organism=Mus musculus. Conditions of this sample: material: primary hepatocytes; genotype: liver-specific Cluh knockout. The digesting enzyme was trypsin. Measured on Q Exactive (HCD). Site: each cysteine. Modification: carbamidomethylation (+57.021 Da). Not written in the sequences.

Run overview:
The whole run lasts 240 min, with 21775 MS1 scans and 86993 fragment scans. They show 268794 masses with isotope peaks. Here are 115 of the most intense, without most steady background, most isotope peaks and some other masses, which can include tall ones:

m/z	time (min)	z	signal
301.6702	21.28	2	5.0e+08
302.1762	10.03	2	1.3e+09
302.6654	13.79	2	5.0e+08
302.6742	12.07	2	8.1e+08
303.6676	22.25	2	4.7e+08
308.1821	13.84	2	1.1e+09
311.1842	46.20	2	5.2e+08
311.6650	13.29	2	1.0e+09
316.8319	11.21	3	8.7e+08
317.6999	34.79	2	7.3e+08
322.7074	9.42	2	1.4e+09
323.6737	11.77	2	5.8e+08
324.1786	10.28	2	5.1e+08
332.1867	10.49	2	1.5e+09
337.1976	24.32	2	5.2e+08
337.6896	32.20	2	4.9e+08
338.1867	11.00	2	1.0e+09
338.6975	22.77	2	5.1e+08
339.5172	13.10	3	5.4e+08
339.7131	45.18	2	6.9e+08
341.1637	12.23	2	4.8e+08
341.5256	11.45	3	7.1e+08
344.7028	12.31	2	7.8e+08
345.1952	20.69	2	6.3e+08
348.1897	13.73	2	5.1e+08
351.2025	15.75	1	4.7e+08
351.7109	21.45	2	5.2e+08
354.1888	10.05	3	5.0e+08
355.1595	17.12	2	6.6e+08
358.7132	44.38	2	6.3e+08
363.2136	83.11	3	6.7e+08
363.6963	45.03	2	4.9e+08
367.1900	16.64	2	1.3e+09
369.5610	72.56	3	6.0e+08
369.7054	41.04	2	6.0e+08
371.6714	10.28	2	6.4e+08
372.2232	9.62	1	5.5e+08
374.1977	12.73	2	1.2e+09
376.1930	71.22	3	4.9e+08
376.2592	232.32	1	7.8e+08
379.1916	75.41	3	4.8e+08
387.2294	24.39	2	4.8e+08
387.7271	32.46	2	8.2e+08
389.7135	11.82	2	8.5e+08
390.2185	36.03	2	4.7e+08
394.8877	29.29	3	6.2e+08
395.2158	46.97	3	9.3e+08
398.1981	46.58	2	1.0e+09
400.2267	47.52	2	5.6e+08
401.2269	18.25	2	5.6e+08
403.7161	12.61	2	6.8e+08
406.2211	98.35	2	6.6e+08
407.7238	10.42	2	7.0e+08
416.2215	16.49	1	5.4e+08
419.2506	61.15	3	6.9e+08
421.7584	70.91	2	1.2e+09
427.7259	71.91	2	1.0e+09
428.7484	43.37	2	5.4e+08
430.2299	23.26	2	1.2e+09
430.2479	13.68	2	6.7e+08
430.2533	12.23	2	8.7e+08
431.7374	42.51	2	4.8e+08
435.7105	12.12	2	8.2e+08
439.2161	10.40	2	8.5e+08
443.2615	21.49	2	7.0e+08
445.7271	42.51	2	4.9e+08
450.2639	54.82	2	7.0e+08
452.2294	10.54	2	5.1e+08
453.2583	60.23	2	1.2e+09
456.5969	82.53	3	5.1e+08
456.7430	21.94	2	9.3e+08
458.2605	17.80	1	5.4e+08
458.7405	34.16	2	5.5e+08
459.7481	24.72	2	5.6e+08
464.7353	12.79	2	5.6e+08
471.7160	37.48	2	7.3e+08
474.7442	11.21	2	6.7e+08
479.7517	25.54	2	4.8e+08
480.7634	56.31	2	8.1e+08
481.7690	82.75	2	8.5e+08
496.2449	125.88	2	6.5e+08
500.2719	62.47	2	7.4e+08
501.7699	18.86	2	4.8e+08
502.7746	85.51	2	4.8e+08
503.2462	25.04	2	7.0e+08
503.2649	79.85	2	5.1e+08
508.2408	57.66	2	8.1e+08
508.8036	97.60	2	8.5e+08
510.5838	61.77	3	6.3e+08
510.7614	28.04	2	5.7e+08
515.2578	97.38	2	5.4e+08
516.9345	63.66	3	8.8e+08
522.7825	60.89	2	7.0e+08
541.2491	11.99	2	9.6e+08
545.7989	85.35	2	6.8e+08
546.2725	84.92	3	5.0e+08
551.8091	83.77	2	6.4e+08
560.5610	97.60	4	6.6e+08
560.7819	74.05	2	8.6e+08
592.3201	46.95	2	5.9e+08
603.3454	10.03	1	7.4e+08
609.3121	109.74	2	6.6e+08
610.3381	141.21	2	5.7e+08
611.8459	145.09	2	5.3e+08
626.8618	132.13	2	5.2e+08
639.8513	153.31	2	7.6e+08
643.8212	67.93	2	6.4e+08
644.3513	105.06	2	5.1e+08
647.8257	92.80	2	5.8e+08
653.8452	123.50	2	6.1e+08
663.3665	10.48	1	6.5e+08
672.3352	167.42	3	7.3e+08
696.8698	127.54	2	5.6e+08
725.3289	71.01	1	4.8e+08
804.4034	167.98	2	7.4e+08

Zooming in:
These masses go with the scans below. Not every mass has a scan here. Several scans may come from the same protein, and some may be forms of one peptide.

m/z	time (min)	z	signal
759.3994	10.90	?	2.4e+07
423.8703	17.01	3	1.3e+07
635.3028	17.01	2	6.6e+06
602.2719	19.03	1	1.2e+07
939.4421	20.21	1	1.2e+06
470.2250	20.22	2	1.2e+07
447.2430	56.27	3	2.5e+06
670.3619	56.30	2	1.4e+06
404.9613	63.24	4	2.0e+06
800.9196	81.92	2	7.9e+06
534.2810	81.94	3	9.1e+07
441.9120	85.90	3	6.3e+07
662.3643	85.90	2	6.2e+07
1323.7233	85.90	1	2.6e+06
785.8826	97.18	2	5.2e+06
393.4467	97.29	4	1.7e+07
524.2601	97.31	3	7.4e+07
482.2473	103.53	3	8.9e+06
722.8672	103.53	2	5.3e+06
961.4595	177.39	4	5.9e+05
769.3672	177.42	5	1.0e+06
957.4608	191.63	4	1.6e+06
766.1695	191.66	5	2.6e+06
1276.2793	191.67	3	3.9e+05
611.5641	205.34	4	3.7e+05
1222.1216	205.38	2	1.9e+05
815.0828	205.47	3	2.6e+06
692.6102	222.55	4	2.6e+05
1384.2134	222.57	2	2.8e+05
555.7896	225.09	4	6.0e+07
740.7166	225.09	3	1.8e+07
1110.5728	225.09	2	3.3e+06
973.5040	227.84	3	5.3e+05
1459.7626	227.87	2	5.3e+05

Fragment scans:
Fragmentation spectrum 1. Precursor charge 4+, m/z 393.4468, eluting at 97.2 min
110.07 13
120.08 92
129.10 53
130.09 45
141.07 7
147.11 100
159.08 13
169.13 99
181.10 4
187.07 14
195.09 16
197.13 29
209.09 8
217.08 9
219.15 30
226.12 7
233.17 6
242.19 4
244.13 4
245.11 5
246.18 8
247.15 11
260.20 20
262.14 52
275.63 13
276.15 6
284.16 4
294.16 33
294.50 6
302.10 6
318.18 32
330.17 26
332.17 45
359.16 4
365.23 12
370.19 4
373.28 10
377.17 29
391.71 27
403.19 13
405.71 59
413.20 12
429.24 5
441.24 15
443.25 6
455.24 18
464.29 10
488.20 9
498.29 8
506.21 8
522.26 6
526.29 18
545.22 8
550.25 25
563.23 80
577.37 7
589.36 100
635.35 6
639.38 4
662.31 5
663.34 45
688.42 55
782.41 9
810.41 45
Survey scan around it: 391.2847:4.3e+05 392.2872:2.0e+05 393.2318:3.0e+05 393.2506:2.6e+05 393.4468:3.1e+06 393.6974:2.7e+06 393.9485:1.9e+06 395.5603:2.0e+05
Suggested sequence: AHGHFLFVVGEDDK
Confidence: secure, 99%
Other possibilities: -
Source protein: Bile acid-CoA:amino acid N-acyltransferase (Baat, Q91X34)
Assigned peaks:
imm(H)	110.07
imm(F)	120.08
y1-H2O	129.10
y1-NH3	130.09
y1	147.11
internal GE-CO	159.08
internal GE	187.07
internal HG	195.09
internal FV-CO	219.15
y2-H2O	244.13
y2-NH3	245.11
internal FV	247.15
y2	262.14
b5^2	275.63
internal GED	302.10
b6^2	332.17
y3-H2O	359.16
y3	377.17
b4	403.19
b7^2	405.71
b8^2	455.24
y4-H2O	488.20
y4	506.21
a5	522.26
y5-H2O	545.22
b5	550.25
y5	563.23
a6	635.35
y6	662.31
b6	663.34
a7	782.41
b7	810.41

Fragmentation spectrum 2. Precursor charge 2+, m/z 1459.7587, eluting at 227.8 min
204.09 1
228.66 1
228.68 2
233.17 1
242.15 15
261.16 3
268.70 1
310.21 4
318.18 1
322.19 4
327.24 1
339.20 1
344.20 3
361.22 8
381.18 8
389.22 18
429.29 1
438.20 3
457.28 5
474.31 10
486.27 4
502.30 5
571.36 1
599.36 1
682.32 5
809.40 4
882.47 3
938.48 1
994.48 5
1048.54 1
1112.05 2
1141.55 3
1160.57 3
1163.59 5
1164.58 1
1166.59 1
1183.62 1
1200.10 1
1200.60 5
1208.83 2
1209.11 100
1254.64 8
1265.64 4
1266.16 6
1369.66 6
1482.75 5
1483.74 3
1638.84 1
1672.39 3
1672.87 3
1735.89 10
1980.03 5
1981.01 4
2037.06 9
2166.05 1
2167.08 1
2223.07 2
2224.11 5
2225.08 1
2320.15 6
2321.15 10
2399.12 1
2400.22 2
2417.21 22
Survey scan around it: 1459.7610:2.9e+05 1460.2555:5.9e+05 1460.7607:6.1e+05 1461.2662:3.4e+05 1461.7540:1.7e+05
Suggested sequence: GALFLPPGEGPFPGVIDLFGGAGGLMEFR
Confidence: probable, 90%
Other possibilities: -
Source protein: Bile acid-CoA:amino acid N-acyltransferase (Baat, Q91X34)
Assigned peaks:
internal LF-CO	233.17
b3	242.15
internal LF	261.16
internal LFG	318.18
y2	322.19
a4	361.22
internal PPGE	381.18
b4	389.22
internal PPGEG	438.20
a5	474.31
b5	502.30
a6	571.36
b6	599.36
y7	809.40
b9	882.47
y10	994.48
y22^2	1112.05
y11	1141.55
y23^2	1160.57
b12	1183.62
y24-H2O^2	1200.10
y24-NH3^2	1200.60
y24^2	1209.11
y12	1254.64
y25^2	1265.64
y13	1369.66
y14	1482.75
y16	1638.84
y17	1735.89
y19	1980.03
y20	2037.06
y21	2166.05
y22	2223.07
y23	2320.15
y23 iso1	2321.15
y24	2417.21

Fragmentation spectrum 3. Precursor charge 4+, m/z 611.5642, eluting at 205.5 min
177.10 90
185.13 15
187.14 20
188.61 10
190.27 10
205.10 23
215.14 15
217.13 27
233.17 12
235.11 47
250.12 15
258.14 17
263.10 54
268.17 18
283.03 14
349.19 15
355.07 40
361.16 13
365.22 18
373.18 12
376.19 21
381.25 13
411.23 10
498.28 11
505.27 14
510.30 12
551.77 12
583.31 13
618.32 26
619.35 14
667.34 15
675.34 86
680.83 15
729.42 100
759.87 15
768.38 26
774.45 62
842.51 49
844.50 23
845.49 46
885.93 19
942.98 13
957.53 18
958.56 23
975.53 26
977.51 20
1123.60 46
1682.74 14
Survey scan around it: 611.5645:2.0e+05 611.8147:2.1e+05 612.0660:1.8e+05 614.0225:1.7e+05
Suggested sequence: GFATLALAYWNYDDLPSRLEK
Confidence: probable, 90%
Other possibilities: -
Source protein: Bile acid-CoA:amino acid N-acyltransferase (Baat, Q91X34)
Assigned peaks:
a2	177.10
b2	205.10
y2-H2O	258.14
y6^2	365.22
y10^2	618.32
y11^2	675.34
y6	729.42
y12-NH3^2	759.87
y12^2	768.38
y7	842.51
y8	957.53
y16^2	977.51

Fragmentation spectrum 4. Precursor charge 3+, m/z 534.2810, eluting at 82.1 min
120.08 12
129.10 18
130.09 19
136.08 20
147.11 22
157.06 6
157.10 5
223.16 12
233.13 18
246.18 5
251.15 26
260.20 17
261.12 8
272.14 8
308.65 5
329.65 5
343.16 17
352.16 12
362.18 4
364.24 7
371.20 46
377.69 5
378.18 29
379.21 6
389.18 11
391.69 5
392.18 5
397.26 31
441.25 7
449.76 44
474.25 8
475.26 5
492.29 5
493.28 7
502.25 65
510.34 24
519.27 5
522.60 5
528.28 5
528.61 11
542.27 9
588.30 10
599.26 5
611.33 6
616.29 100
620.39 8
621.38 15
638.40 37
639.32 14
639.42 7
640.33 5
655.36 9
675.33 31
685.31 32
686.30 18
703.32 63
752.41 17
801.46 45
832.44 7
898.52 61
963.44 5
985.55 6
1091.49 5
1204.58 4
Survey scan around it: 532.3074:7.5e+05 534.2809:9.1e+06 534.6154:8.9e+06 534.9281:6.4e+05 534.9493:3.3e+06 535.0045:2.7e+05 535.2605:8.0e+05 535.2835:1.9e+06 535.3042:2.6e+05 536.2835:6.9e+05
Suggested sequence: RDVMNSPYQIHIK
Confidence: secure, 99%
Other possibilities: -
Source protein: Bile acid-CoA:amino acid N-acyltransferase (Baat, Q91X34)
Assigned peaks:
y1-H2O	129.10
y1-NH3	130.09
imm(Y)	136.08
y1	147.11
internal IH-CO	223.16
internal PY-CO	233.13
internal IH	251.15
y2	260.20
internal PY	261.12
b2	272.14
b5^2	308.65
b6-H2O^2	343.16
b6^2	352.16
internal IHI	364.24
b3	371.20
internal QIH	379.21
internal PYQ	389.18
b7-H2O^2	391.69
b7-NH3^2	392.18
y3	397.26
y7-NH3^2	441.25
y7^2	449.76
a4	474.25
internal QIHI	492.29
y8^2	493.28
b4	502.25
y4	510.34
precursor-H2O^3	528.28
precursor-NH3^3	528.61
internal YQIH	542.27
a5	588.30
b5-NH3	599.26
b5	616.29
y5-NH3	621.38
y5	638.40
a6	675.33
b6-H2O	685.31
b6	703.32
internal PYQIHI	752.41
y6	801.46
y7	898.52
b8	963.44
y8	985.55
b9	1091.49
b10	1204.58

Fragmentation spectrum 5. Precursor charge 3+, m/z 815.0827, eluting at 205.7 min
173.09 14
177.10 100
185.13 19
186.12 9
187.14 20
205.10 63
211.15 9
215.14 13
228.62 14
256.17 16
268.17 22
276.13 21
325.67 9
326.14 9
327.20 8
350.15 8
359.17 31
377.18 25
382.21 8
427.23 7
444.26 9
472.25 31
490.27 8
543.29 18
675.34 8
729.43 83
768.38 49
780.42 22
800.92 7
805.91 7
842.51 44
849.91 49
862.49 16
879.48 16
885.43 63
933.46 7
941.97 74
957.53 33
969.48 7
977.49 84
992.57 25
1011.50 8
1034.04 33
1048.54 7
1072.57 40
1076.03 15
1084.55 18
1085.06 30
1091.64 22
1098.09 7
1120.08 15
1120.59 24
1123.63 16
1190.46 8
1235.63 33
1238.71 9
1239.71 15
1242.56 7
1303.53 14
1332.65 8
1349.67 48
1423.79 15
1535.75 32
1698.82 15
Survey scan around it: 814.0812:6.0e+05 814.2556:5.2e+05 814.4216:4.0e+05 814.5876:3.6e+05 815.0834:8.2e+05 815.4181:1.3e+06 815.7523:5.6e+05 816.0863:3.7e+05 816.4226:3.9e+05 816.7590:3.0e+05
The same neutral mass as scan 3, at another charge and at about the same time. Shared peaks include that scan's b2, y6, y7, y8, y11^2, y12^2 and y16^2.
Suggested sequence: GFATLALAYWNYDDLPSRLEK
Confidence: secure, 99%
Other possibilities: -
Source protein: Bile acid-CoA:amino acid N-acyltransferase (Baat, Q91X34)
Assigned peaks:
internal AT	173.09
a2	177.10
internal LA	185.13
internal TL-CO	187.14
b2	205.10
internal LP	211.15
internal TL	215.14
internal ALA	256.17
b3	276.13
internal YW	350.15
b4-H2O	359.17
b4	377.18
b5-H2O	472.25
b5	490.27
b6-H2O	543.29
y11^2	675.34
y6	729.43
y12^2	768.38
y7	842.51
y13^2	849.91
y14^2	885.43
y15-NH3^2	933.46
y15^2	941.97
y8	957.53
y16^2	977.49
y17^2	1034.04
y9	1072.57
b19-NH3^2	1076.03
b19^2	1084.55
b19^2 iso1	1085.06
y19^2	1120.08
y19^2 iso1	1120.59
y10	1235.63
y11-NH3	1332.65
y11	1349.67
y12	1535.75
y13	1698.82

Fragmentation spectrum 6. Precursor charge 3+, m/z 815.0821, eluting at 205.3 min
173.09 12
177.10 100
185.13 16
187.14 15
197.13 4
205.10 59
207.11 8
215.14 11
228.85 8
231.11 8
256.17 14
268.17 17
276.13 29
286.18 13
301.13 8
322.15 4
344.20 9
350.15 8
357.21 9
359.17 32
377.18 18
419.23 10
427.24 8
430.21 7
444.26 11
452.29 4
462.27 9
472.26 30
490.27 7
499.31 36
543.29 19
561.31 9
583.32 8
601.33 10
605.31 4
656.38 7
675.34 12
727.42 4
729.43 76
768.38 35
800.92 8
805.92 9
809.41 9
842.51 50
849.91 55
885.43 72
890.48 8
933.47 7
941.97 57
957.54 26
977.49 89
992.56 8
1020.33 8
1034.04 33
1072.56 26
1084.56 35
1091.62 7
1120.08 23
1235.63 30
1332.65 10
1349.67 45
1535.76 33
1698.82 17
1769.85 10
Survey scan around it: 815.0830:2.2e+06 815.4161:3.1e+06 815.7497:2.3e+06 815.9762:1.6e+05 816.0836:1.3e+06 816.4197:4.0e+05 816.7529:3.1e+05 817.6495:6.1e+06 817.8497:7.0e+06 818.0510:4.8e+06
Same precursor as scan 5 and at about the same time. Recurring here: scan 5's y12^2, y13, y13^2, y14^2, y15^2, y16^2, y17^2 and y19^2.
Suggested sequence: GFATLALAYWNYDDLPSRLEK
Confidence: secure, 99%
Other possibilities: -
Source protein: Bile acid-CoA:amino acid N-acyltransferase (Baat, Q91X34)
Assigned peaks:
internal AT	173.09
a2	177.10
internal LA	185.13
internal TL-CO	187.14
internal TL-H2O	197.13
b2	205.10
internal TL	215.14
internal ALA	256.17
internal ATL-H2O	268.17
b3	276.13
internal ATL	286.18
internal WN	301.13
internal YW-CO	322.15
internal YW	350.15
internal ATLA	357.21
b4-H2O	359.17
b4	377.18
internal ALAY	419.23
a5	462.27
b5-H2O	472.26
b5	490.27
b6-H2O	543.29
b6	561.31
internal PSRLE	583.32
b7-H2O	656.38
y11^2	675.34
b8-H2O	727.42
y6	729.43
y12^2	768.38
precursor-NH3^3	809.41
y7	842.51
y13^2	849.91
y14^2	885.43
b9-H2O	890.48
y15^2	941.97
y8	957.54
y16^2	977.49
y17^2	1034.04
y9	1072.56
b19^2	1084.56
y19^2	1120.08
y10	1235.63
y11-NH3	1332.65
y11	1349.67
y12	1535.76
y13	1698.82
y14	1769.85

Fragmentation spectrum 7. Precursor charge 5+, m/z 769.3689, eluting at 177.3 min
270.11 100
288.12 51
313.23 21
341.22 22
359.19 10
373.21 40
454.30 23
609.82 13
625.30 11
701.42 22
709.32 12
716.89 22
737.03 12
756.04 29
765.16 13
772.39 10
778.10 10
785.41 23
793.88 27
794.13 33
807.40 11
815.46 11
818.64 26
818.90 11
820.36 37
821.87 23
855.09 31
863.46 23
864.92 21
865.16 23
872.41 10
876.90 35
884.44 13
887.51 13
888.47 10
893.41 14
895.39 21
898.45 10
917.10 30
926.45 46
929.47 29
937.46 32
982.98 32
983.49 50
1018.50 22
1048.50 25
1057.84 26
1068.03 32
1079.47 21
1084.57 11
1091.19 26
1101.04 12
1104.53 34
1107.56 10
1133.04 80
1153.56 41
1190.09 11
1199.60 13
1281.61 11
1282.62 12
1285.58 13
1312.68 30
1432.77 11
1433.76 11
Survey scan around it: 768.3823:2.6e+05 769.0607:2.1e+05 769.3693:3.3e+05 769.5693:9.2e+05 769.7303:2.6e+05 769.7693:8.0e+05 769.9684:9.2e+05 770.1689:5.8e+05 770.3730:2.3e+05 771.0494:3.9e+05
Suggested sequence: ASEVGEVDLEHDPSLGGDYM[Oxidation]GVHPMGLFWSLKPEK
Confidence: probable, 90%
Other possibilities: -
Source protein: Bile acid-CoA:amino acid N-acyltransferase (Baat, Q91X34)
Assigned peaks:
b3-H2O	270.11
b3	288.12
y3	373.21
y6	701.42
y12^2	716.89
y13^2	785.41
y15^2	863.46
y7	887.51
b18-H2O^2	895.39
y17^2	1018.50
y28^3	1057.84
y20-CH4SO^2	1101.04
y19^2	1104.53
y20^2	1133.04
y23^2	1281.61
y12	1432.77
y12 iso1	1433.76

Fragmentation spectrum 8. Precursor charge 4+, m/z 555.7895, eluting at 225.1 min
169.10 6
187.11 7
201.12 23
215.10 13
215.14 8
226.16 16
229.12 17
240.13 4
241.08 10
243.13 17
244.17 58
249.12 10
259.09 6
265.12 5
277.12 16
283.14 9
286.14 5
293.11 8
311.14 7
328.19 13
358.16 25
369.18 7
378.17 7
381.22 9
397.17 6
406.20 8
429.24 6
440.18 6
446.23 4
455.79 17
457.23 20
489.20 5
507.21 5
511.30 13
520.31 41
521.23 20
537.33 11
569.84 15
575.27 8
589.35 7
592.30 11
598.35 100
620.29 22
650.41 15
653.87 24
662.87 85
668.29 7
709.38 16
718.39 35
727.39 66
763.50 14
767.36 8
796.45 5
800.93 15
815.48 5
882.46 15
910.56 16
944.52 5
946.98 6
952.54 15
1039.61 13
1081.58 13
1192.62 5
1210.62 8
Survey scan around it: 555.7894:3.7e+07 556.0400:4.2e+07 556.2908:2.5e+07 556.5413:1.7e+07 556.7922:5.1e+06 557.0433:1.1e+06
Suggested sequence: VDLEYFEEGVEFLLRHPK
Confidence: secure, 99%
Other possibilities: -
Source protein: Bile acid-CoA:amino acid N-acyltransferase (Baat, Q91X34)
Assigned peaks:
a2	187.11
internal DL-CO	201.12
b2	215.10
internal LE-CO	215.14
y2-H2O	226.16
internal DL	229.12
internal EE-H2O	241.08
internal LE	243.13
y2	244.17
internal FE-CO	249.12
internal EE	259.09
internal EY-CO	265.12
internal FE	277.12
internal YF-CO	283.14
internal EGV	286.14
internal EY	293.11
internal YF	311.14
b3	328.19
internal DLE	358.16
y3	381.22
a4	429.24
internal EYF	440.18
y7^2	455.79
b4	457.23
y8-H2O^2	511.30
y8^2	520.31
internal DLEY	521.23
y4	537.33
y9^2	569.84
y10-H2O^2	589.35
a5	592.30
y10^2	598.35
b5	620.29
y5	650.41
y11-H2O^2	653.87
y11^2	662.87
y12-H2O^2	718.39
y12^2	727.39
y6	763.50
b6	767.36
y13^2	800.93
y14^2	882.46
y7	910.56
y15^2	946.98
y8	1039.61

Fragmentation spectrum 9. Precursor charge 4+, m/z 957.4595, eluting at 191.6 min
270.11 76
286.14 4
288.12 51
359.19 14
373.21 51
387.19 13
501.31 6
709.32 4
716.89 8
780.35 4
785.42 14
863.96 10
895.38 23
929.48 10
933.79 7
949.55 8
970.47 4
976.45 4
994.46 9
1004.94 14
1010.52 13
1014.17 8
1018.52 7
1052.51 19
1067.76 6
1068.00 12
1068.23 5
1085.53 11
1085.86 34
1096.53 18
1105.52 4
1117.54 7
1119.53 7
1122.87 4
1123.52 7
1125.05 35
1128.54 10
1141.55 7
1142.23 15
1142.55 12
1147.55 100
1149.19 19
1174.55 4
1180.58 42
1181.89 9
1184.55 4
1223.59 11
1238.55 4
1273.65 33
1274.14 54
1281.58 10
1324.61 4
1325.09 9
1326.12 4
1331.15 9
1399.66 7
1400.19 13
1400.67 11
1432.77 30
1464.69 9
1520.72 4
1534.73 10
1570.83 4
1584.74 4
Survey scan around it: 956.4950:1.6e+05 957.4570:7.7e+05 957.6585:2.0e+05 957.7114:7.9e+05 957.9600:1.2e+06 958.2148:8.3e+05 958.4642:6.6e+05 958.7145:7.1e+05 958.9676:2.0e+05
Against scan 7, this peptide measures about 16.00 Da lighter. The peaks in common include that scan's b3, y3, y12, y12^2 and y13^2. Shifted by that mass, divided by the ion's charge: that scan's y17^2 to 1010.52, y19^2 to 1096.53, y20^2 to 1125.05, y28^3 to 1052.51.
Suggested sequence: ASEVGEVDLEHDPSLGGDYMGVHPMGLFWSLKPEK
Confidence: secure, 99%
Other possibilities: -
Source protein: Bile acid-CoA:amino acid N-acyltransferase (Baat, Q91X34)
Assigned peaks:
b3-H2O	270.11
internal EVG	286.14
b3	288.12
a4	359.19
y3	373.21
b4	387.19
y4	501.31
y12^2	716.89
y13^2	785.42
y26^3	976.45
y17^2	1010.52
y27^3	1014.17
y28^3	1052.51
y29^3	1085.53
y29^3 iso1	1085.86
y19^2	1096.53
y20^2	1125.05
y30^3	1128.54
y31^3	1147.55
y32^3	1180.58
b33^3	1184.55
y33^3	1223.59
y23^2	1273.65
b12	1281.58
y24^2	1331.15
y25^2	1399.66
y12	1432.77

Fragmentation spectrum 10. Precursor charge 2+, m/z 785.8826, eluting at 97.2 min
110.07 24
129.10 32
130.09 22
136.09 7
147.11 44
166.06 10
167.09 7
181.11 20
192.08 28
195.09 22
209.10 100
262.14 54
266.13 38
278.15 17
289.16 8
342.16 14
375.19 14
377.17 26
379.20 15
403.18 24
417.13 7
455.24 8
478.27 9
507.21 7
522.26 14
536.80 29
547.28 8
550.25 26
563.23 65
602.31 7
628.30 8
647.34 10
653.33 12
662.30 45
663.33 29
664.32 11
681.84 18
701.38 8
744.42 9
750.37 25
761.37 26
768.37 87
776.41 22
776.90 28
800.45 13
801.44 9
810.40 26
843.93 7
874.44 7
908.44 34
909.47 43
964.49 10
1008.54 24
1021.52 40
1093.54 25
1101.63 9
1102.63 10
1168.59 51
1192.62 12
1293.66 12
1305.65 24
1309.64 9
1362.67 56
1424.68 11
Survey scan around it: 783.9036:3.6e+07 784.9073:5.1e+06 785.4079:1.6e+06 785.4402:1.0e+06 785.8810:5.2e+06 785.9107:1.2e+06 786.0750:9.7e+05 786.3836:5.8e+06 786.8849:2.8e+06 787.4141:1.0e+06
Same neutral mass as scan 1, at another charge and at about the same time. Shared peaks include scan 1's b6, b7, b8^2, y1, y2, y3, y5 and y6.
Suggested sequence: AHGHFLFVVGEDDK
Confidence: probable, 90%
Other possibilities: -
Source protein: Bile acid-CoA:amino acid N-acyltransferase (Baat, Q91X34)
Assigned peaks:
imm(H)	110.07
y1-H2O	129.10
y1-NH3	130.09
y1	147.11
internal HG-CO	167.09
a2	181.11
internal HG	195.09
b2	209.10
y2	262.14
b3	266.13
internal GHF	342.16
a4	375.19
y3	377.17
b4	403.18
internal GEDD	417.13
b8^2	455.24
a5	522.26
b5	550.25
y5	563.23
y11^2	653.33
y6	662.30
b6	663.33
y12^2	681.84
y13^2	750.37
y7	761.37
b7	810.40
y8	908.44
b8	909.47
b9	1008.54
y9	1021.52
y10	1168.59
y11	1305.65
b12	1309.64
y12	1362.67

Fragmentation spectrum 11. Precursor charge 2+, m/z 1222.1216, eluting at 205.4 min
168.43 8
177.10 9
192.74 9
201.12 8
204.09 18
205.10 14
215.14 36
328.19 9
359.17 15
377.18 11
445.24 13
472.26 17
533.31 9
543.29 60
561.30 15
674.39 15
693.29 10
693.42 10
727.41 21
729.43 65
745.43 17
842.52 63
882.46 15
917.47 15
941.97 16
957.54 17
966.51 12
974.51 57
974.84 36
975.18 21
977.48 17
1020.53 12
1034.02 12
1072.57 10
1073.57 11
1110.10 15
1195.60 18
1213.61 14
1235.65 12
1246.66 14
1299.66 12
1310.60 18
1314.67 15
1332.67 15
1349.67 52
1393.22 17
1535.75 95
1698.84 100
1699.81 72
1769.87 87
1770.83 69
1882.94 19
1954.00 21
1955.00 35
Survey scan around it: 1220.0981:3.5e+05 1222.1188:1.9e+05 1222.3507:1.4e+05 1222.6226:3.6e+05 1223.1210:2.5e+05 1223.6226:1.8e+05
The same neutral mass as scan 3, in a different charge state and at about the same time. Recurring here: scan 3's b2, y6, y7, y8 and y16^2.
Suggested sequence: GFATLALAYWNYDDLPSRLEK
Confidence: secure, 99%
Other possibilities: -
Source protein: Bile acid-CoA:amino acid N-acyltransferase (Baat, Q91X34)
Assigned peaks:
a2	177.10
b2	205.10
internal TL	215.14
b4-H2O	359.17
b4	377.18
b5-H2O	472.26
a6	533.31
b6-H2O	543.29
b6	561.30
b7	674.39
b8-H2O	727.41
y6	729.43
b8	745.43
y7	842.52
y15^2	941.97
y8	957.54
y16^2	977.48
y17^2	1034.02
y9	1072.57
y9 iso1	1073.57
precursor-NH3^2	1213.61
y10	1235.65
y11	1349.67
y12	1535.75
y13	1698.84
y14	1769.87
y15	1882.94
y16	1954.00
y16 iso1	1955.00

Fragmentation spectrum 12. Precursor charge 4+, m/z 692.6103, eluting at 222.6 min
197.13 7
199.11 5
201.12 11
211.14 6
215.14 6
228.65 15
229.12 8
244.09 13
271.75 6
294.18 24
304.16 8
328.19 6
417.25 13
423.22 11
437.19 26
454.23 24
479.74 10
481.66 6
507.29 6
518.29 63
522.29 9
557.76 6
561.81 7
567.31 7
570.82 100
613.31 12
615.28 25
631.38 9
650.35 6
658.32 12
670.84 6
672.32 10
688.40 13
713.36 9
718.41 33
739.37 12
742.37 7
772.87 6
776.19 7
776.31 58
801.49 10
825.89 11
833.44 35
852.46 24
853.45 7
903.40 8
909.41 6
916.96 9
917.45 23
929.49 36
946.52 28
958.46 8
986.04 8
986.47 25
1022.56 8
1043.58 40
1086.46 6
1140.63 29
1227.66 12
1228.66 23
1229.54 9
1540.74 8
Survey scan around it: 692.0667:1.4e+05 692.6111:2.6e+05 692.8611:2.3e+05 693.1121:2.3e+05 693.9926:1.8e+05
Suggested sequence: ACHPYFPLQDIVVSPPLDSLTLER
Confidence: secure, 99%
Other possibilities: -
Source protein: Bile acid-CoA:amino acid N-acyltransferase (Baat, Q91X34)
Assigned peaks:
internal LT-H2O	197.13
internal SL	201.12
internal PL	211.14
internal LT	215.14
internal DI	229.12
internal QD	244.09
y2	304.16
internal DIV	328.19
y3	417.25
internal PPLD	423.22
b7^2	437.19
internal PLQD	454.23
y4	518.29
y9^2	522.29
b9^2	557.76
y10-H2O^2	561.81
y10^2	570.82
b10^2	615.28
y5	631.38
y6	718.41
b6	776.31
y7	833.44
y8-NH3	929.49
y8	946.52
a8	958.46
b8	986.47
y9	1043.58
y10	1140.63
y11	1227.66
b10	1229.54
b13	1540.74

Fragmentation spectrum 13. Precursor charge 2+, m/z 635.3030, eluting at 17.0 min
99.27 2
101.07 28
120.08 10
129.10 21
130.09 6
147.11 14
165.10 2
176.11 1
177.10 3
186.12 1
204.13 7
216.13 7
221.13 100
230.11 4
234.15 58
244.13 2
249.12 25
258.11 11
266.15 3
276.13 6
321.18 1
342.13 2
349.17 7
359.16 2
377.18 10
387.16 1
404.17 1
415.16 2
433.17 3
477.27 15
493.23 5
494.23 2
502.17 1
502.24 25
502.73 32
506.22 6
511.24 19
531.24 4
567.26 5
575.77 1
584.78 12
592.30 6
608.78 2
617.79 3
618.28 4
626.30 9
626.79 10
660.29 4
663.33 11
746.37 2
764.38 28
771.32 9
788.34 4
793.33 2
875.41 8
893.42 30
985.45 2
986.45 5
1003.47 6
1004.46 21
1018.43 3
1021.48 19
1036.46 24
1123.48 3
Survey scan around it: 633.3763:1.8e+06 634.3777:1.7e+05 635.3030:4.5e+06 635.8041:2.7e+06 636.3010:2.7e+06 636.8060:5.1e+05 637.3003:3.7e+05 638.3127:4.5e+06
Suggested sequence: TFQETADKDSK
Confidence: secure, 99%
Other possibilities: -
Source protein: Bile acid-CoA:amino acid N-acyltransferase (Baat, Q91X34)
Assigned peaks:
imm(Q)	101.07
imm(F)	120.08
y1-H2O	129.10
y1-NH3	130.09
y1	147.11
y2-H2O	216.13
a2	221.13
internal QE-CO	230.11
y2	234.15
internal DK	244.13
b2	249.12
internal QE	258.11
internal FQ	276.13
y3	349.17
internal QET	359.16
b3	377.18
y4	477.27
y9-H2O^2	502.24
y9-NH3^2	502.73
b4	506.22
y9^2	511.24
y10-H2O^2	575.77
y10^2	584.78
y5	592.30
precursor-H2O^2	626.30
precursor-NH3^2	626.79
y6	663.33
y7-H2O	746.37
y7	764.38
b7	793.33
y8-H2O	875.41
y8	893.42
y9-H2O	1003.47
y9-NH3	1004.46
y9	1021.48
b9	1036.46
b10	1123.48

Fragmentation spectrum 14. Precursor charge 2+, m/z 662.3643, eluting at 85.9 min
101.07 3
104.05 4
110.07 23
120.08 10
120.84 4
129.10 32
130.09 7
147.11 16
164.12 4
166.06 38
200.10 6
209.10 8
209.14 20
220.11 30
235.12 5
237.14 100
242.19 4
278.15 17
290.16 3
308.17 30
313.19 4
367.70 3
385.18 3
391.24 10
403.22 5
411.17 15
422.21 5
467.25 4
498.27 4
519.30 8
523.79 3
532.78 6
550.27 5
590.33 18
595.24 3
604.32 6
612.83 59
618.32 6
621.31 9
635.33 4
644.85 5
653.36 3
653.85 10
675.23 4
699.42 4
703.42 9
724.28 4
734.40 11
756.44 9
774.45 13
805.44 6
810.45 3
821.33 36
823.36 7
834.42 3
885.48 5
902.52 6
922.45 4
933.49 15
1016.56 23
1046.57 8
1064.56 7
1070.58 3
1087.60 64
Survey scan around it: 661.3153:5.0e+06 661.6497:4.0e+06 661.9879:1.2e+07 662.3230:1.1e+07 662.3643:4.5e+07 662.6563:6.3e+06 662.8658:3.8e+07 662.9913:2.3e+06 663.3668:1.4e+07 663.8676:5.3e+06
Suggested sequence: VHANQAIAQLMK
Confidence: secure, 99%
Other possibilities: -
Source protein: Bile acid-CoA:amino acid N-acyltransferase (Baat, Q91X34)
Assigned peaks:
imm(Q)	101.07
imm(M)	104.05
imm(H)	110.07
y1-H2O	129.10
y1-NH3	130.09
y1	147.11
internal QA	200.10
internal HA	209.10
a2	209.14
b2	237.14
y2	278.15
b3-H2O	290.16
b3	308.17
internal QAI	313.19
b7^2	367.70
internal ANQA	385.18
y3	391.24
b8^2	403.22
b4	422.21
b9^2	467.25
y4	519.30
b10^2	523.79
b5	550.27
y5	590.33
y11-NH3^2	604.32
y11^2	612.83
b6	621.31
precursor-H2O^2	653.36
precursor-NH3^2	653.85
y6	703.42
b7	734.40
y7	774.45
b8	805.44
y8-NH3	885.48
y8	902.52
b9	933.49
y9	1016.56
b10	1046.57
y10-NH3	1070.58
y10	1087.60

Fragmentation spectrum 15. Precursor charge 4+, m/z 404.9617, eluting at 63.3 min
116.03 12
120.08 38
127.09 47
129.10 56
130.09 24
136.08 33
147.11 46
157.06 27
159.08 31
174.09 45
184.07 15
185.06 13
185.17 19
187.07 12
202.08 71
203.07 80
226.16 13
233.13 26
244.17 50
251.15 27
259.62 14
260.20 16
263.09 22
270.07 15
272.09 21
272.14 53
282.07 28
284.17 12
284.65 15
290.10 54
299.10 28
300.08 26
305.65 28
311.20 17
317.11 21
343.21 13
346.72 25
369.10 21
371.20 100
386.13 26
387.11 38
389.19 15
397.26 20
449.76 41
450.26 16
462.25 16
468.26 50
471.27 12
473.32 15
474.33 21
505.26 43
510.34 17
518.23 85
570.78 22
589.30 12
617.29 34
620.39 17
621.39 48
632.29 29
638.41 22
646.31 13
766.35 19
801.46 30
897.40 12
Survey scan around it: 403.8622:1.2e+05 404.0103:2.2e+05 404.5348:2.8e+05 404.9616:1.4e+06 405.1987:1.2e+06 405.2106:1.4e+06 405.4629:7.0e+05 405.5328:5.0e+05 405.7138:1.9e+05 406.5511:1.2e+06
Compared with scan 4, this peptide measures about 16.00 Da heavier. Recurring here: that scan's b3, y1, y2, y3, y4, y5, y6 and y7^2. Shifted by that mass: that scan's b5 to 632.29.
Suggested sequence: RDVM[Oxidation]NSPYQIHIK
Confidence: secure, 99%
Other possibilities: -
Source protein: Bile acid-CoA:amino acid N-acyltransferase (Baat, Q91X34)
Assigned peaks:
y1-H2O	129.10
y1-NH3	130.09
imm(Y)	136.08
y1	147.11
b4^2	259.62
y2	260.20
b2	272.14
a3	343.21
b3	371.20
internal PYQ	389.19
y3	397.26
y7^2	449.76
y4	510.34
b5	632.29
y5	638.41
y6	801.46

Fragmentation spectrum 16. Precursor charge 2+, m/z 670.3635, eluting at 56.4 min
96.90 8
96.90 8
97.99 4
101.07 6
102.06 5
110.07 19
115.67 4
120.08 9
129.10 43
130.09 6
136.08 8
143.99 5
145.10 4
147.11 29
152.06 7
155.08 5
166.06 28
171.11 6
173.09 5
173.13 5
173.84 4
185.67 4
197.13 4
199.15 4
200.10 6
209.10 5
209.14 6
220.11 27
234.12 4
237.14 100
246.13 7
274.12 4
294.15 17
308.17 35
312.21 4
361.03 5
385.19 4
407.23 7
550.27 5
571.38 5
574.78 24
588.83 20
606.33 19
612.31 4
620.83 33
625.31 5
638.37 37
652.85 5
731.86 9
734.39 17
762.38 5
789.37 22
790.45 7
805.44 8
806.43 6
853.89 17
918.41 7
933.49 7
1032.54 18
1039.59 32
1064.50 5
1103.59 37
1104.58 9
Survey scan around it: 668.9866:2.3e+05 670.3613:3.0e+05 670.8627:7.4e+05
Relative to scan 14, this peptide measures about 16.00 Da heavier. Shared peaks include that scan's b2, b3, b5, b7, b8, b9 and y1. Shifted by that mass: scan 14's y2 to 294.15, y3 to 407.23, y5 to 606.33, y7 to 790.45, y9 to 1032.54.
Suggested sequence: VHANQAIAQLM[Oxidation]K
Confidence: secure, 99%
Other possibilities: -
Source protein: Bile acid-CoA:amino acid N-acyltransferase (Baat, Q91X34)
Assigned peaks:
imm(Q)	101.07
imm(H)	110.07
y1-H2O	129.10
y1-NH3	130.09
y1	147.11
internal QA	200.10
internal HA	209.10
a2	209.14
b2	237.14
y2	294.15
b3	308.17
internal ANQA	385.19
y3	407.23
b5	550.27
y11-CH4SO^2	588.83
y5	606.33
y11-NH3^2	612.31
y11^2	620.83
precursor-CH4SO^2	638.37
b7	734.39
y7	790.45
b8	805.44
b9	933.49
y9	1032.54
y10-CH4SO	1039.59
y10	1103.59

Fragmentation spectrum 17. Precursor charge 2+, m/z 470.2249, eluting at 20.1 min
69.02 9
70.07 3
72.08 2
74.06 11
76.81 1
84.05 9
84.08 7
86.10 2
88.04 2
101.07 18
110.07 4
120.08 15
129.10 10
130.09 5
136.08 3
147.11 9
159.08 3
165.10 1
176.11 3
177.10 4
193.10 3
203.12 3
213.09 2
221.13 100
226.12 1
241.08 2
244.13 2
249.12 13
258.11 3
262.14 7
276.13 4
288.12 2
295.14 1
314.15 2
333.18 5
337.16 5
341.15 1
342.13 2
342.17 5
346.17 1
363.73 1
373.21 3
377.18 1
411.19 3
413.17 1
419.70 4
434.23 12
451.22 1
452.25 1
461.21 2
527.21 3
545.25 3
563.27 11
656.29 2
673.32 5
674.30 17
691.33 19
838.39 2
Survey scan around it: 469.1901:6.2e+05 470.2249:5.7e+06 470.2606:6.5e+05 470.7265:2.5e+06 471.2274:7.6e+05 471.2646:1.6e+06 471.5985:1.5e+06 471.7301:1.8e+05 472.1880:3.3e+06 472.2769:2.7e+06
Against scan 13, this peptide measures about 330.16 Da lighter. Recurring here: scan 13's b2, b3 and y1. Moved by the same mass: scan 13's y5 to 262.14 (y2 here), y6 to 333.18 (y3 here), y7 to 434.23 (y4 here), y8 to 563.27 (y5 here), y9 to 691.33 (y6 here).
Suggested sequence: TFQETADK
Confidence: secure, 99%
Other possibilities: -
Source protein: Bile acid-CoA:amino acid N-acyltransferase (Baat, Q91X34)
Assigned peaks:
a1	74.06
imm(E-H2O)	84.05
imm(K-NH3)	84.08
imm(D)	88.04
imm(Q)	101.07
imm(F)	120.08
y1-H2O	129.10
y1-NH3	130.09
y1	147.11
a2	221.13
y2-H2O	244.13
b2	249.12
internal QE	258.11
y2	262.14
internal FQ	276.13
internal TAD	288.12
y3	333.18
y6-H2O^2	337.16
y6^2	346.17
b3	377.18
y7-NH3^2	411.19
y7^2	419.70
y4	434.23
y5	563.27
y6-H2O	673.32
y6-NH3	674.30
y6	691.33
y7	838.39

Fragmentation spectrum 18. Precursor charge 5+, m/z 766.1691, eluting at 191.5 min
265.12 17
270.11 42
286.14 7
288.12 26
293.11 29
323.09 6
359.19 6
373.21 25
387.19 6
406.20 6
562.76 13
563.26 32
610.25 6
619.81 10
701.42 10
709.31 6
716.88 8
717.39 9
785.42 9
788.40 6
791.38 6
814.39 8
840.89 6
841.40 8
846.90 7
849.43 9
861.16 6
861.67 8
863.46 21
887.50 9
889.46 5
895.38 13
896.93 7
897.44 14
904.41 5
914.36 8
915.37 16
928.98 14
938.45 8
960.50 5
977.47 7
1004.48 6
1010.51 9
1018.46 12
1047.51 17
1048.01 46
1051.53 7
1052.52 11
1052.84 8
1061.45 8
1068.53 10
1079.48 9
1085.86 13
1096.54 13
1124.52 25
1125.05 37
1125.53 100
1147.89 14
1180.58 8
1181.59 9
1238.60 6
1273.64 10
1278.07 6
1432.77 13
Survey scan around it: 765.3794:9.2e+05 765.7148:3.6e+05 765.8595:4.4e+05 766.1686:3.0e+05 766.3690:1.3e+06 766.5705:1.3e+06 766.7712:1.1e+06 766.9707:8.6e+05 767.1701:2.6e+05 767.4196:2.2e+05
The same neutral mass as scan 9, in a different charge state and at about the same time. Recurring here: scan 9's y12^2, y13^2, y17^2, y19^2, y20^2, y23^2, y28^3 and y32^3.
Suggested sequence: ASEVGEVDLEHDPSLGGDYMGVHPMGLFWSLKPEK
Confidence: probable, 90%
Other possibilities: -
Source protein: Bile acid-CoA:amino acid N-acyltransferase (Baat, Q91X34)
Assigned peaks:
b3-H2O	270.11
internal EVG	286.14
b3	288.12
a4	359.19
y3	373.21
b4	387.19
y6	701.42
y12^2	716.88
y12^2 iso1	717.39
y13^2	785.42
b17^2	846.90
y23^3	849.43
y15^2	863.46
y7	887.50
b18^2	904.41
y16^2	928.98
y17^2	1010.51
y28^3	1052.52
y19^2	1096.54
y20^2	1125.05
y32^3	1180.58
y21^2	1181.59
y23^2	1273.64
y12	1432.77

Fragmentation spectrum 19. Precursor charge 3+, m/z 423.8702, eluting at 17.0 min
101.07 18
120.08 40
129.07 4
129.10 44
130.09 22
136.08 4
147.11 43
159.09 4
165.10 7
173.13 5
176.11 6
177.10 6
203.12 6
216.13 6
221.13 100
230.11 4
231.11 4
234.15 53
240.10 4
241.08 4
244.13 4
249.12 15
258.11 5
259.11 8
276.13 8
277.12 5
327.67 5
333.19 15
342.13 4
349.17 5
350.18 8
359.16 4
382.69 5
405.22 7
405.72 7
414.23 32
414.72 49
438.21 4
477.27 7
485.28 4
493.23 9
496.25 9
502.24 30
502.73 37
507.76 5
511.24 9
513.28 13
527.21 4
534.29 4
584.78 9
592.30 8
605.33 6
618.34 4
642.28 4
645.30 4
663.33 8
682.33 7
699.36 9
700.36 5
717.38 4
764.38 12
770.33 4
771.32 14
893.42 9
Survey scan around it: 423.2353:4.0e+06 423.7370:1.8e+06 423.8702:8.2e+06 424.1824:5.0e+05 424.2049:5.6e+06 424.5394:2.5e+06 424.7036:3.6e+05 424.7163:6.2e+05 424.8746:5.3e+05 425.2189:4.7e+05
Same neutral mass as scan 13, in a different charge state and at about the same time. Shared peaks include that scan's y3, y4, y5, y6, y7, y8, y9^2 and y10^2.
Suggested sequence: TFQETADKDSK
Confidence: secure, 99%
Other possibilities: -
Source protein: Bile acid-CoA:amino acid N-acyltransferase (Baat, Q91X34)
Assigned peaks:
imm(Q)	101.07
imm(F)	120.08
y1-H2O	129.10
y1-NH3	130.09
y1	147.11
y2-H2O	216.13
a2	221.13
internal QE-CO	230.11
b2-H2O	231.11
y2	234.15
internal QE-H2O	240.10
internal DK	244.13
b2	249.12
internal QE	258.11
y3	349.17
internal QET	359.16
y7^2	382.69
y8-H2O^2	438.21
y4	477.27
y9-H2O^2	502.24
y9-NH3^2	502.73
y9^2	511.24
y10^2	584.78
y5	592.30
y6	663.33
y7	764.38
y8	893.42

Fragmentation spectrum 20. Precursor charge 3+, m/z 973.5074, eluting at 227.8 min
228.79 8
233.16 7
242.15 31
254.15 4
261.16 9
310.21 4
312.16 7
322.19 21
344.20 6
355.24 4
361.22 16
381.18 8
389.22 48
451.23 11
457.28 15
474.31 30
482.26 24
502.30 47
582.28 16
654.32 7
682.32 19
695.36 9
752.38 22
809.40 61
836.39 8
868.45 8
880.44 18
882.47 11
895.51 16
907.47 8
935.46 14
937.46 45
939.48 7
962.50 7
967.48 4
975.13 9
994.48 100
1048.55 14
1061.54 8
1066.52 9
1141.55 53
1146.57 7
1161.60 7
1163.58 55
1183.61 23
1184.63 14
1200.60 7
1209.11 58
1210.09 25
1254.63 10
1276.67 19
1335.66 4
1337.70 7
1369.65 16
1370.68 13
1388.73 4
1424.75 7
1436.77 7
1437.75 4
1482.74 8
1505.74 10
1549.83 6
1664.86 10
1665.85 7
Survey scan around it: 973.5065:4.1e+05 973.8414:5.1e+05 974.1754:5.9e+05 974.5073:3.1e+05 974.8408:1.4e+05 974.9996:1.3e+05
The same neutral mass as scan 2, in a different charge state and at about the same time. The peaks in common include scan 2's y2, y7, y10, y11, y12, y13, y14 and y24^2.
Suggested sequence: GALFLPPGEGPFPGVIDLFGGAGGLMEFR
Confidence: secure, 99%
Other possibilities: -
Source protein: Bile acid-CoA:amino acid N-acyltransferase (Baat, Q91X34)
Assigned peaks:
internal LF-CO	233.16
b3	242.15
internal PGV	254.15
internal LF	261.16
y2	322.19
a4	361.22
internal PPGE	381.18
b4	389.22
y3	451.23
a5	474.31
internal PGVID	482.26
b5	502.30
y4	582.28
y5	695.36
y6	752.38
y7	809.40
y17^2	868.45
y8	880.44
b9	882.47
y9	937.46
y10	994.48
y11	1141.55
b12	1183.61
y24-NH3^2	1200.60
y24^2	1209.11
y12	1254.63
b14	1337.70
y13	1369.65
b15	1436.77
y14	1482.74
b16	1549.83
b17	1664.86

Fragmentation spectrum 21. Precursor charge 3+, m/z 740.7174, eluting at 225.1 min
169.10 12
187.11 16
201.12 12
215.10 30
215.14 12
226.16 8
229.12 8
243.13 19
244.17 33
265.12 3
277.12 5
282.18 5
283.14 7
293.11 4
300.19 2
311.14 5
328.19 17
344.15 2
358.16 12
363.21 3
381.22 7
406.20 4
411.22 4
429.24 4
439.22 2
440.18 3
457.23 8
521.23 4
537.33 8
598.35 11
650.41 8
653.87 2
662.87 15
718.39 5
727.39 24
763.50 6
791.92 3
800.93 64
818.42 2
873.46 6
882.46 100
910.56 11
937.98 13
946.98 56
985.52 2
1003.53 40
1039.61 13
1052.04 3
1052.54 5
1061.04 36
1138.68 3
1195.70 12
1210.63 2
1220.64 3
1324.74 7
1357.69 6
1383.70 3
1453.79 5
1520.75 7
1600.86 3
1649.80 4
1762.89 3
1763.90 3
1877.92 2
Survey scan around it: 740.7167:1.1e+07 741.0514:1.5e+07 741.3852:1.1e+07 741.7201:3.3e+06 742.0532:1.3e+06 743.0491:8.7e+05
Same neutral mass as scan 8, at another charge and at about the same time. Shared peaks include scan 8's y7, y8, y10^2, y11^2, y12^2, y13^2, y14^2 and y15^2.
Suggested sequence: VDLEYFEEGVEFLLRHPK
Confidence: secure, 99%
Other possibilities: -
Source protein: Bile acid-CoA:amino acid N-acyltransferase (Baat, Q91X34)
Assigned peaks:
a2	187.11
internal DL-CO	201.12
b2	215.10
internal LE-CO	215.14
y2-H2O	226.16
internal DL	229.12
internal LE	243.13
y2	244.17
internal EY-CO	265.12
internal FE	277.12
internal YF-CO	283.14
internal EY	293.11
a3	300.19
internal YF	311.14
b3	328.19
internal DLE	358.16
y3-H2O	363.21
y3	381.22
a4	429.24
b4-H2O	439.22
internal EYF	440.18
b4	457.23
internal DLEY	521.23
y4	537.33
y10^2	598.35
y5	650.41
y11-H2O^2	653.87
y11^2	662.87
y12-H2O^2	718.39
y12^2	727.39
y6	763.50
y13-H2O^2	791.92
y13^2	800.93
y14-H2O^2	873.46
y14^2	882.46
y7	910.56
y15-H2O^2	937.98
y15^2	946.98
y16^2	1003.53
y8	1039.61
y17-H2O^2	1052.04
y17-H2O^2 iso1	1052.54
y17^2	1061.04
y9	1138.68
y10	1195.70
y11	1324.74
y12	1453.79
y13	1600.86

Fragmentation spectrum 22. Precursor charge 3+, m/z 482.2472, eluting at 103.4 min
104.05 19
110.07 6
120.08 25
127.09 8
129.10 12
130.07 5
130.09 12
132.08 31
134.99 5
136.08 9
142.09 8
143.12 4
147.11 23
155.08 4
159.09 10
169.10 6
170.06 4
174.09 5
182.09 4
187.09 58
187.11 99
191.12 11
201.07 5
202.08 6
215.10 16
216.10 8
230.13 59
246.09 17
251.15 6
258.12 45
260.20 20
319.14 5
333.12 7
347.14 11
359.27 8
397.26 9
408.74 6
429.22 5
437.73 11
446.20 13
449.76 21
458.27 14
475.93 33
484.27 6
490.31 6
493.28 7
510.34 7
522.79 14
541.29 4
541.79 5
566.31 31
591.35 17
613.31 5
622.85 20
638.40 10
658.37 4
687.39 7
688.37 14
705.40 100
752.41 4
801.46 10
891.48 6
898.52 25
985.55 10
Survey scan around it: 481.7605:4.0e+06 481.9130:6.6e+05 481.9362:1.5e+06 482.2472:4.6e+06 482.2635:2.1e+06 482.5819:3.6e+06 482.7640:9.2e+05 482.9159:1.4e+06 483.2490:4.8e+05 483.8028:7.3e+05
Against scan 4, the neutral mass is about 156.10 Da lighter. Shared peaks include that scan's y3, y4, y5, y6, y7, y7^2, y8 and y8^2. Shifted by that mass: scan 4's b3 to 215.10 (b2 here).
Suggested sequence: DVMNSPYQIHIK
Confidence: secure, 99%
Other possibilities: -
Source protein: Bile acid-CoA:amino acid N-acyltransferase (Baat, Q91X34)
Assigned peaks:
imm(M)	104.05
imm(H)	110.07
y1-H2O	129.10
y1-NH3	130.09
imm(Y)	136.08
y1	147.11
a2	187.11
b2	215.10
y2	260.20
internal MNS	333.12
y3	397.26
y7^2	449.76
y8-H2O^2	484.27
y8^2	493.28
y4	510.34
y9-H2O^2	541.29
y9-H2O^2 iso1	541.79
y5	638.40
internal PYQIHI	752.41
y6	801.46
y7	898.52
y8	985.55

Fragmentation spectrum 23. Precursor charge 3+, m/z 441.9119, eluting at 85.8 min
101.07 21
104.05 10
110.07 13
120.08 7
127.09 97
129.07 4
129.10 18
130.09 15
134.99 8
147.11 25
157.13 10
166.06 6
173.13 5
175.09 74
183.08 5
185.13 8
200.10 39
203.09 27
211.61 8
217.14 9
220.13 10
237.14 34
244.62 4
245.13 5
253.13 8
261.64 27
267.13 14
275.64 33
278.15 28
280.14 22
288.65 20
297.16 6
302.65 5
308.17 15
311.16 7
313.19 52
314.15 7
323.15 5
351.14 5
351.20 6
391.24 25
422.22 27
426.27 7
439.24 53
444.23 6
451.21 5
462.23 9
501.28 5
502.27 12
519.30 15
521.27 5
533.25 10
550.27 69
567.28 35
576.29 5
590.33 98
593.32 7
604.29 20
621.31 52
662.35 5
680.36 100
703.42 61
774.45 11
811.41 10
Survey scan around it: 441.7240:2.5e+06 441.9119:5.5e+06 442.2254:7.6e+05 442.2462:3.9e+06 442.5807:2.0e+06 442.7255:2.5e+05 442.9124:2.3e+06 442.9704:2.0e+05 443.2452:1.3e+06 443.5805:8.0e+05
The same neutral mass as scan 14, at another charge and at about the same time. Shared peaks include that scan's b6, y1, y2, y3, y4, y5, y6 and y7.
Suggested sequence: VHANQAIAQLMK
Confidence: secure, 99%
Other possibilities: -
Source protein: Bile acid-CoA:amino acid N-acyltransferase (Baat, Q91X34)
Assigned peaks:
imm(Q)	101.07
imm(M)	104.05
imm(H)	110.07
y1-H2O	129.10
y1-NH3	130.09
y1	147.11
internal AI-CO	157.13
internal AI	185.13
internal QA	200.10
b4^2	211.61
internal LM-CO	217.14
b2	237.14
internal LM	245.13
b5-NH3^2	267.13
b5^2	275.64
y2	278.15
b6-NH3^2	302.65
b3	308.17
b6^2	311.16
internal QAI	313.19
internal HAN	323.15
y3	391.24
b4	422.22
internal IAQL	426.27
internal AQLM	444.23
internal HANQ	451.21
y4-H2O	501.28
y4-NH3	502.27
y4	519.30
b5	550.27
y5	590.33
a6	593.32
b6-NH3	604.29
b6	621.31
y6	703.42
y7	774.45

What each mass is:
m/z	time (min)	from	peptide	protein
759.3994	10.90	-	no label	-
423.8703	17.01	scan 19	TFQETADKDSK	Baat
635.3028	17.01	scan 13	TFQETADKDSK	Baat
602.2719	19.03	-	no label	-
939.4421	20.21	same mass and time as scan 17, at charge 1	TFQETADK	Baat
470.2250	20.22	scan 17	TFQETADK	Baat
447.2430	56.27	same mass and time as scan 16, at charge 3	VHANQAIAQLM[Oxidation]K	Baat
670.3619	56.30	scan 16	VHANQAIAQLM[Oxidation]K	Baat
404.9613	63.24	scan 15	RDVM[Oxidation]NSPYQIHIK	Baat
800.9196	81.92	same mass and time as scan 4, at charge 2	RDVMNSPYQIHIK	Baat
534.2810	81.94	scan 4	RDVMNSPYQIHIK	Baat
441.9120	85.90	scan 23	VHANQAIAQLMK	Baat
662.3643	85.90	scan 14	VHANQAIAQLMK	Baat
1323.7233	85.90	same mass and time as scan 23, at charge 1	VHANQAIAQLMK	Baat
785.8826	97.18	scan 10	AHGHFLFVVGEDDK	Baat
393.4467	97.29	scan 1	AHGHFLFVVGEDDK	Baat
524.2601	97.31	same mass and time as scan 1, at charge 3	AHGHFLFVVGEDDK	Baat
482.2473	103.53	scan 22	DVMNSPYQIHIK	Baat
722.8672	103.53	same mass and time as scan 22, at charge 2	DVMNSPYQIHIK	Baat
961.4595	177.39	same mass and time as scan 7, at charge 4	ASEVGEVDLEHDPSLGGDYM[Oxidation]GVHPMGLFWSLKPEK	Baat
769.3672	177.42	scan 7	ASEVGEVDLEHDPSLGGDYM[Oxidation]GVHPMGLFWSLKPEK	Baat
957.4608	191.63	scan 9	ASEVGEVDLEHDPSLGGDYMGVHPMGLFWSLKPEK	Baat
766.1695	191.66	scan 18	ASEVGEVDLEHDPSLGGDYMGVHPMGLFWSLKPEK	Baat
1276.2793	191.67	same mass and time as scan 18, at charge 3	ASEVGEVDLEHDPSLGGDYMGVHPMGLFWSLKPEK	Baat
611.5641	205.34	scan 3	GFATLALAYWNYDDLPSRLEK	Baat
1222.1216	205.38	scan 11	GFATLALAYWNYDDLPSRLEK	Baat
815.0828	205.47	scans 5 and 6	GFATLALAYWNYDDLPSRLEK	Baat
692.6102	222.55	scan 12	ACHPYFPLQDIVVSPPLDSLTLER	Baat
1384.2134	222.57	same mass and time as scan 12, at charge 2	ACHPYFPLQDIVVSPPLDSLTLER	Baat
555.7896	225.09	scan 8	VDLEYFEEGVEFLLRHPK	Baat
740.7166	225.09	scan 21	VDLEYFEEGVEFLLRHPK	Baat
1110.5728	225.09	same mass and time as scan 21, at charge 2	VDLEYFEEGVEFLLRHPK	Baat
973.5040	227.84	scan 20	GALFLPPGEGPFPGVIDLFGGAGGLMEFR	Baat
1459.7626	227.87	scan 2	GALFLPPGEGPFPGVIDLFGGAGGLMEFR	Baat

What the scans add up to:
- Scans 1, 2, 3, 4, 5, 6, 7, 8, 9, 10, 11, 12, 13, 14, 15, 16, 17, 18, 19, 20, 21, 22 and 23: 11 peptides of Bile acid-CoA:amino acid N-acyltransferase (Baat, Q91X34). These scans cover residues 52-86, 94-130, 149-177, 185-223, 298-308, 316-329 and 335-346 of its 420 residues.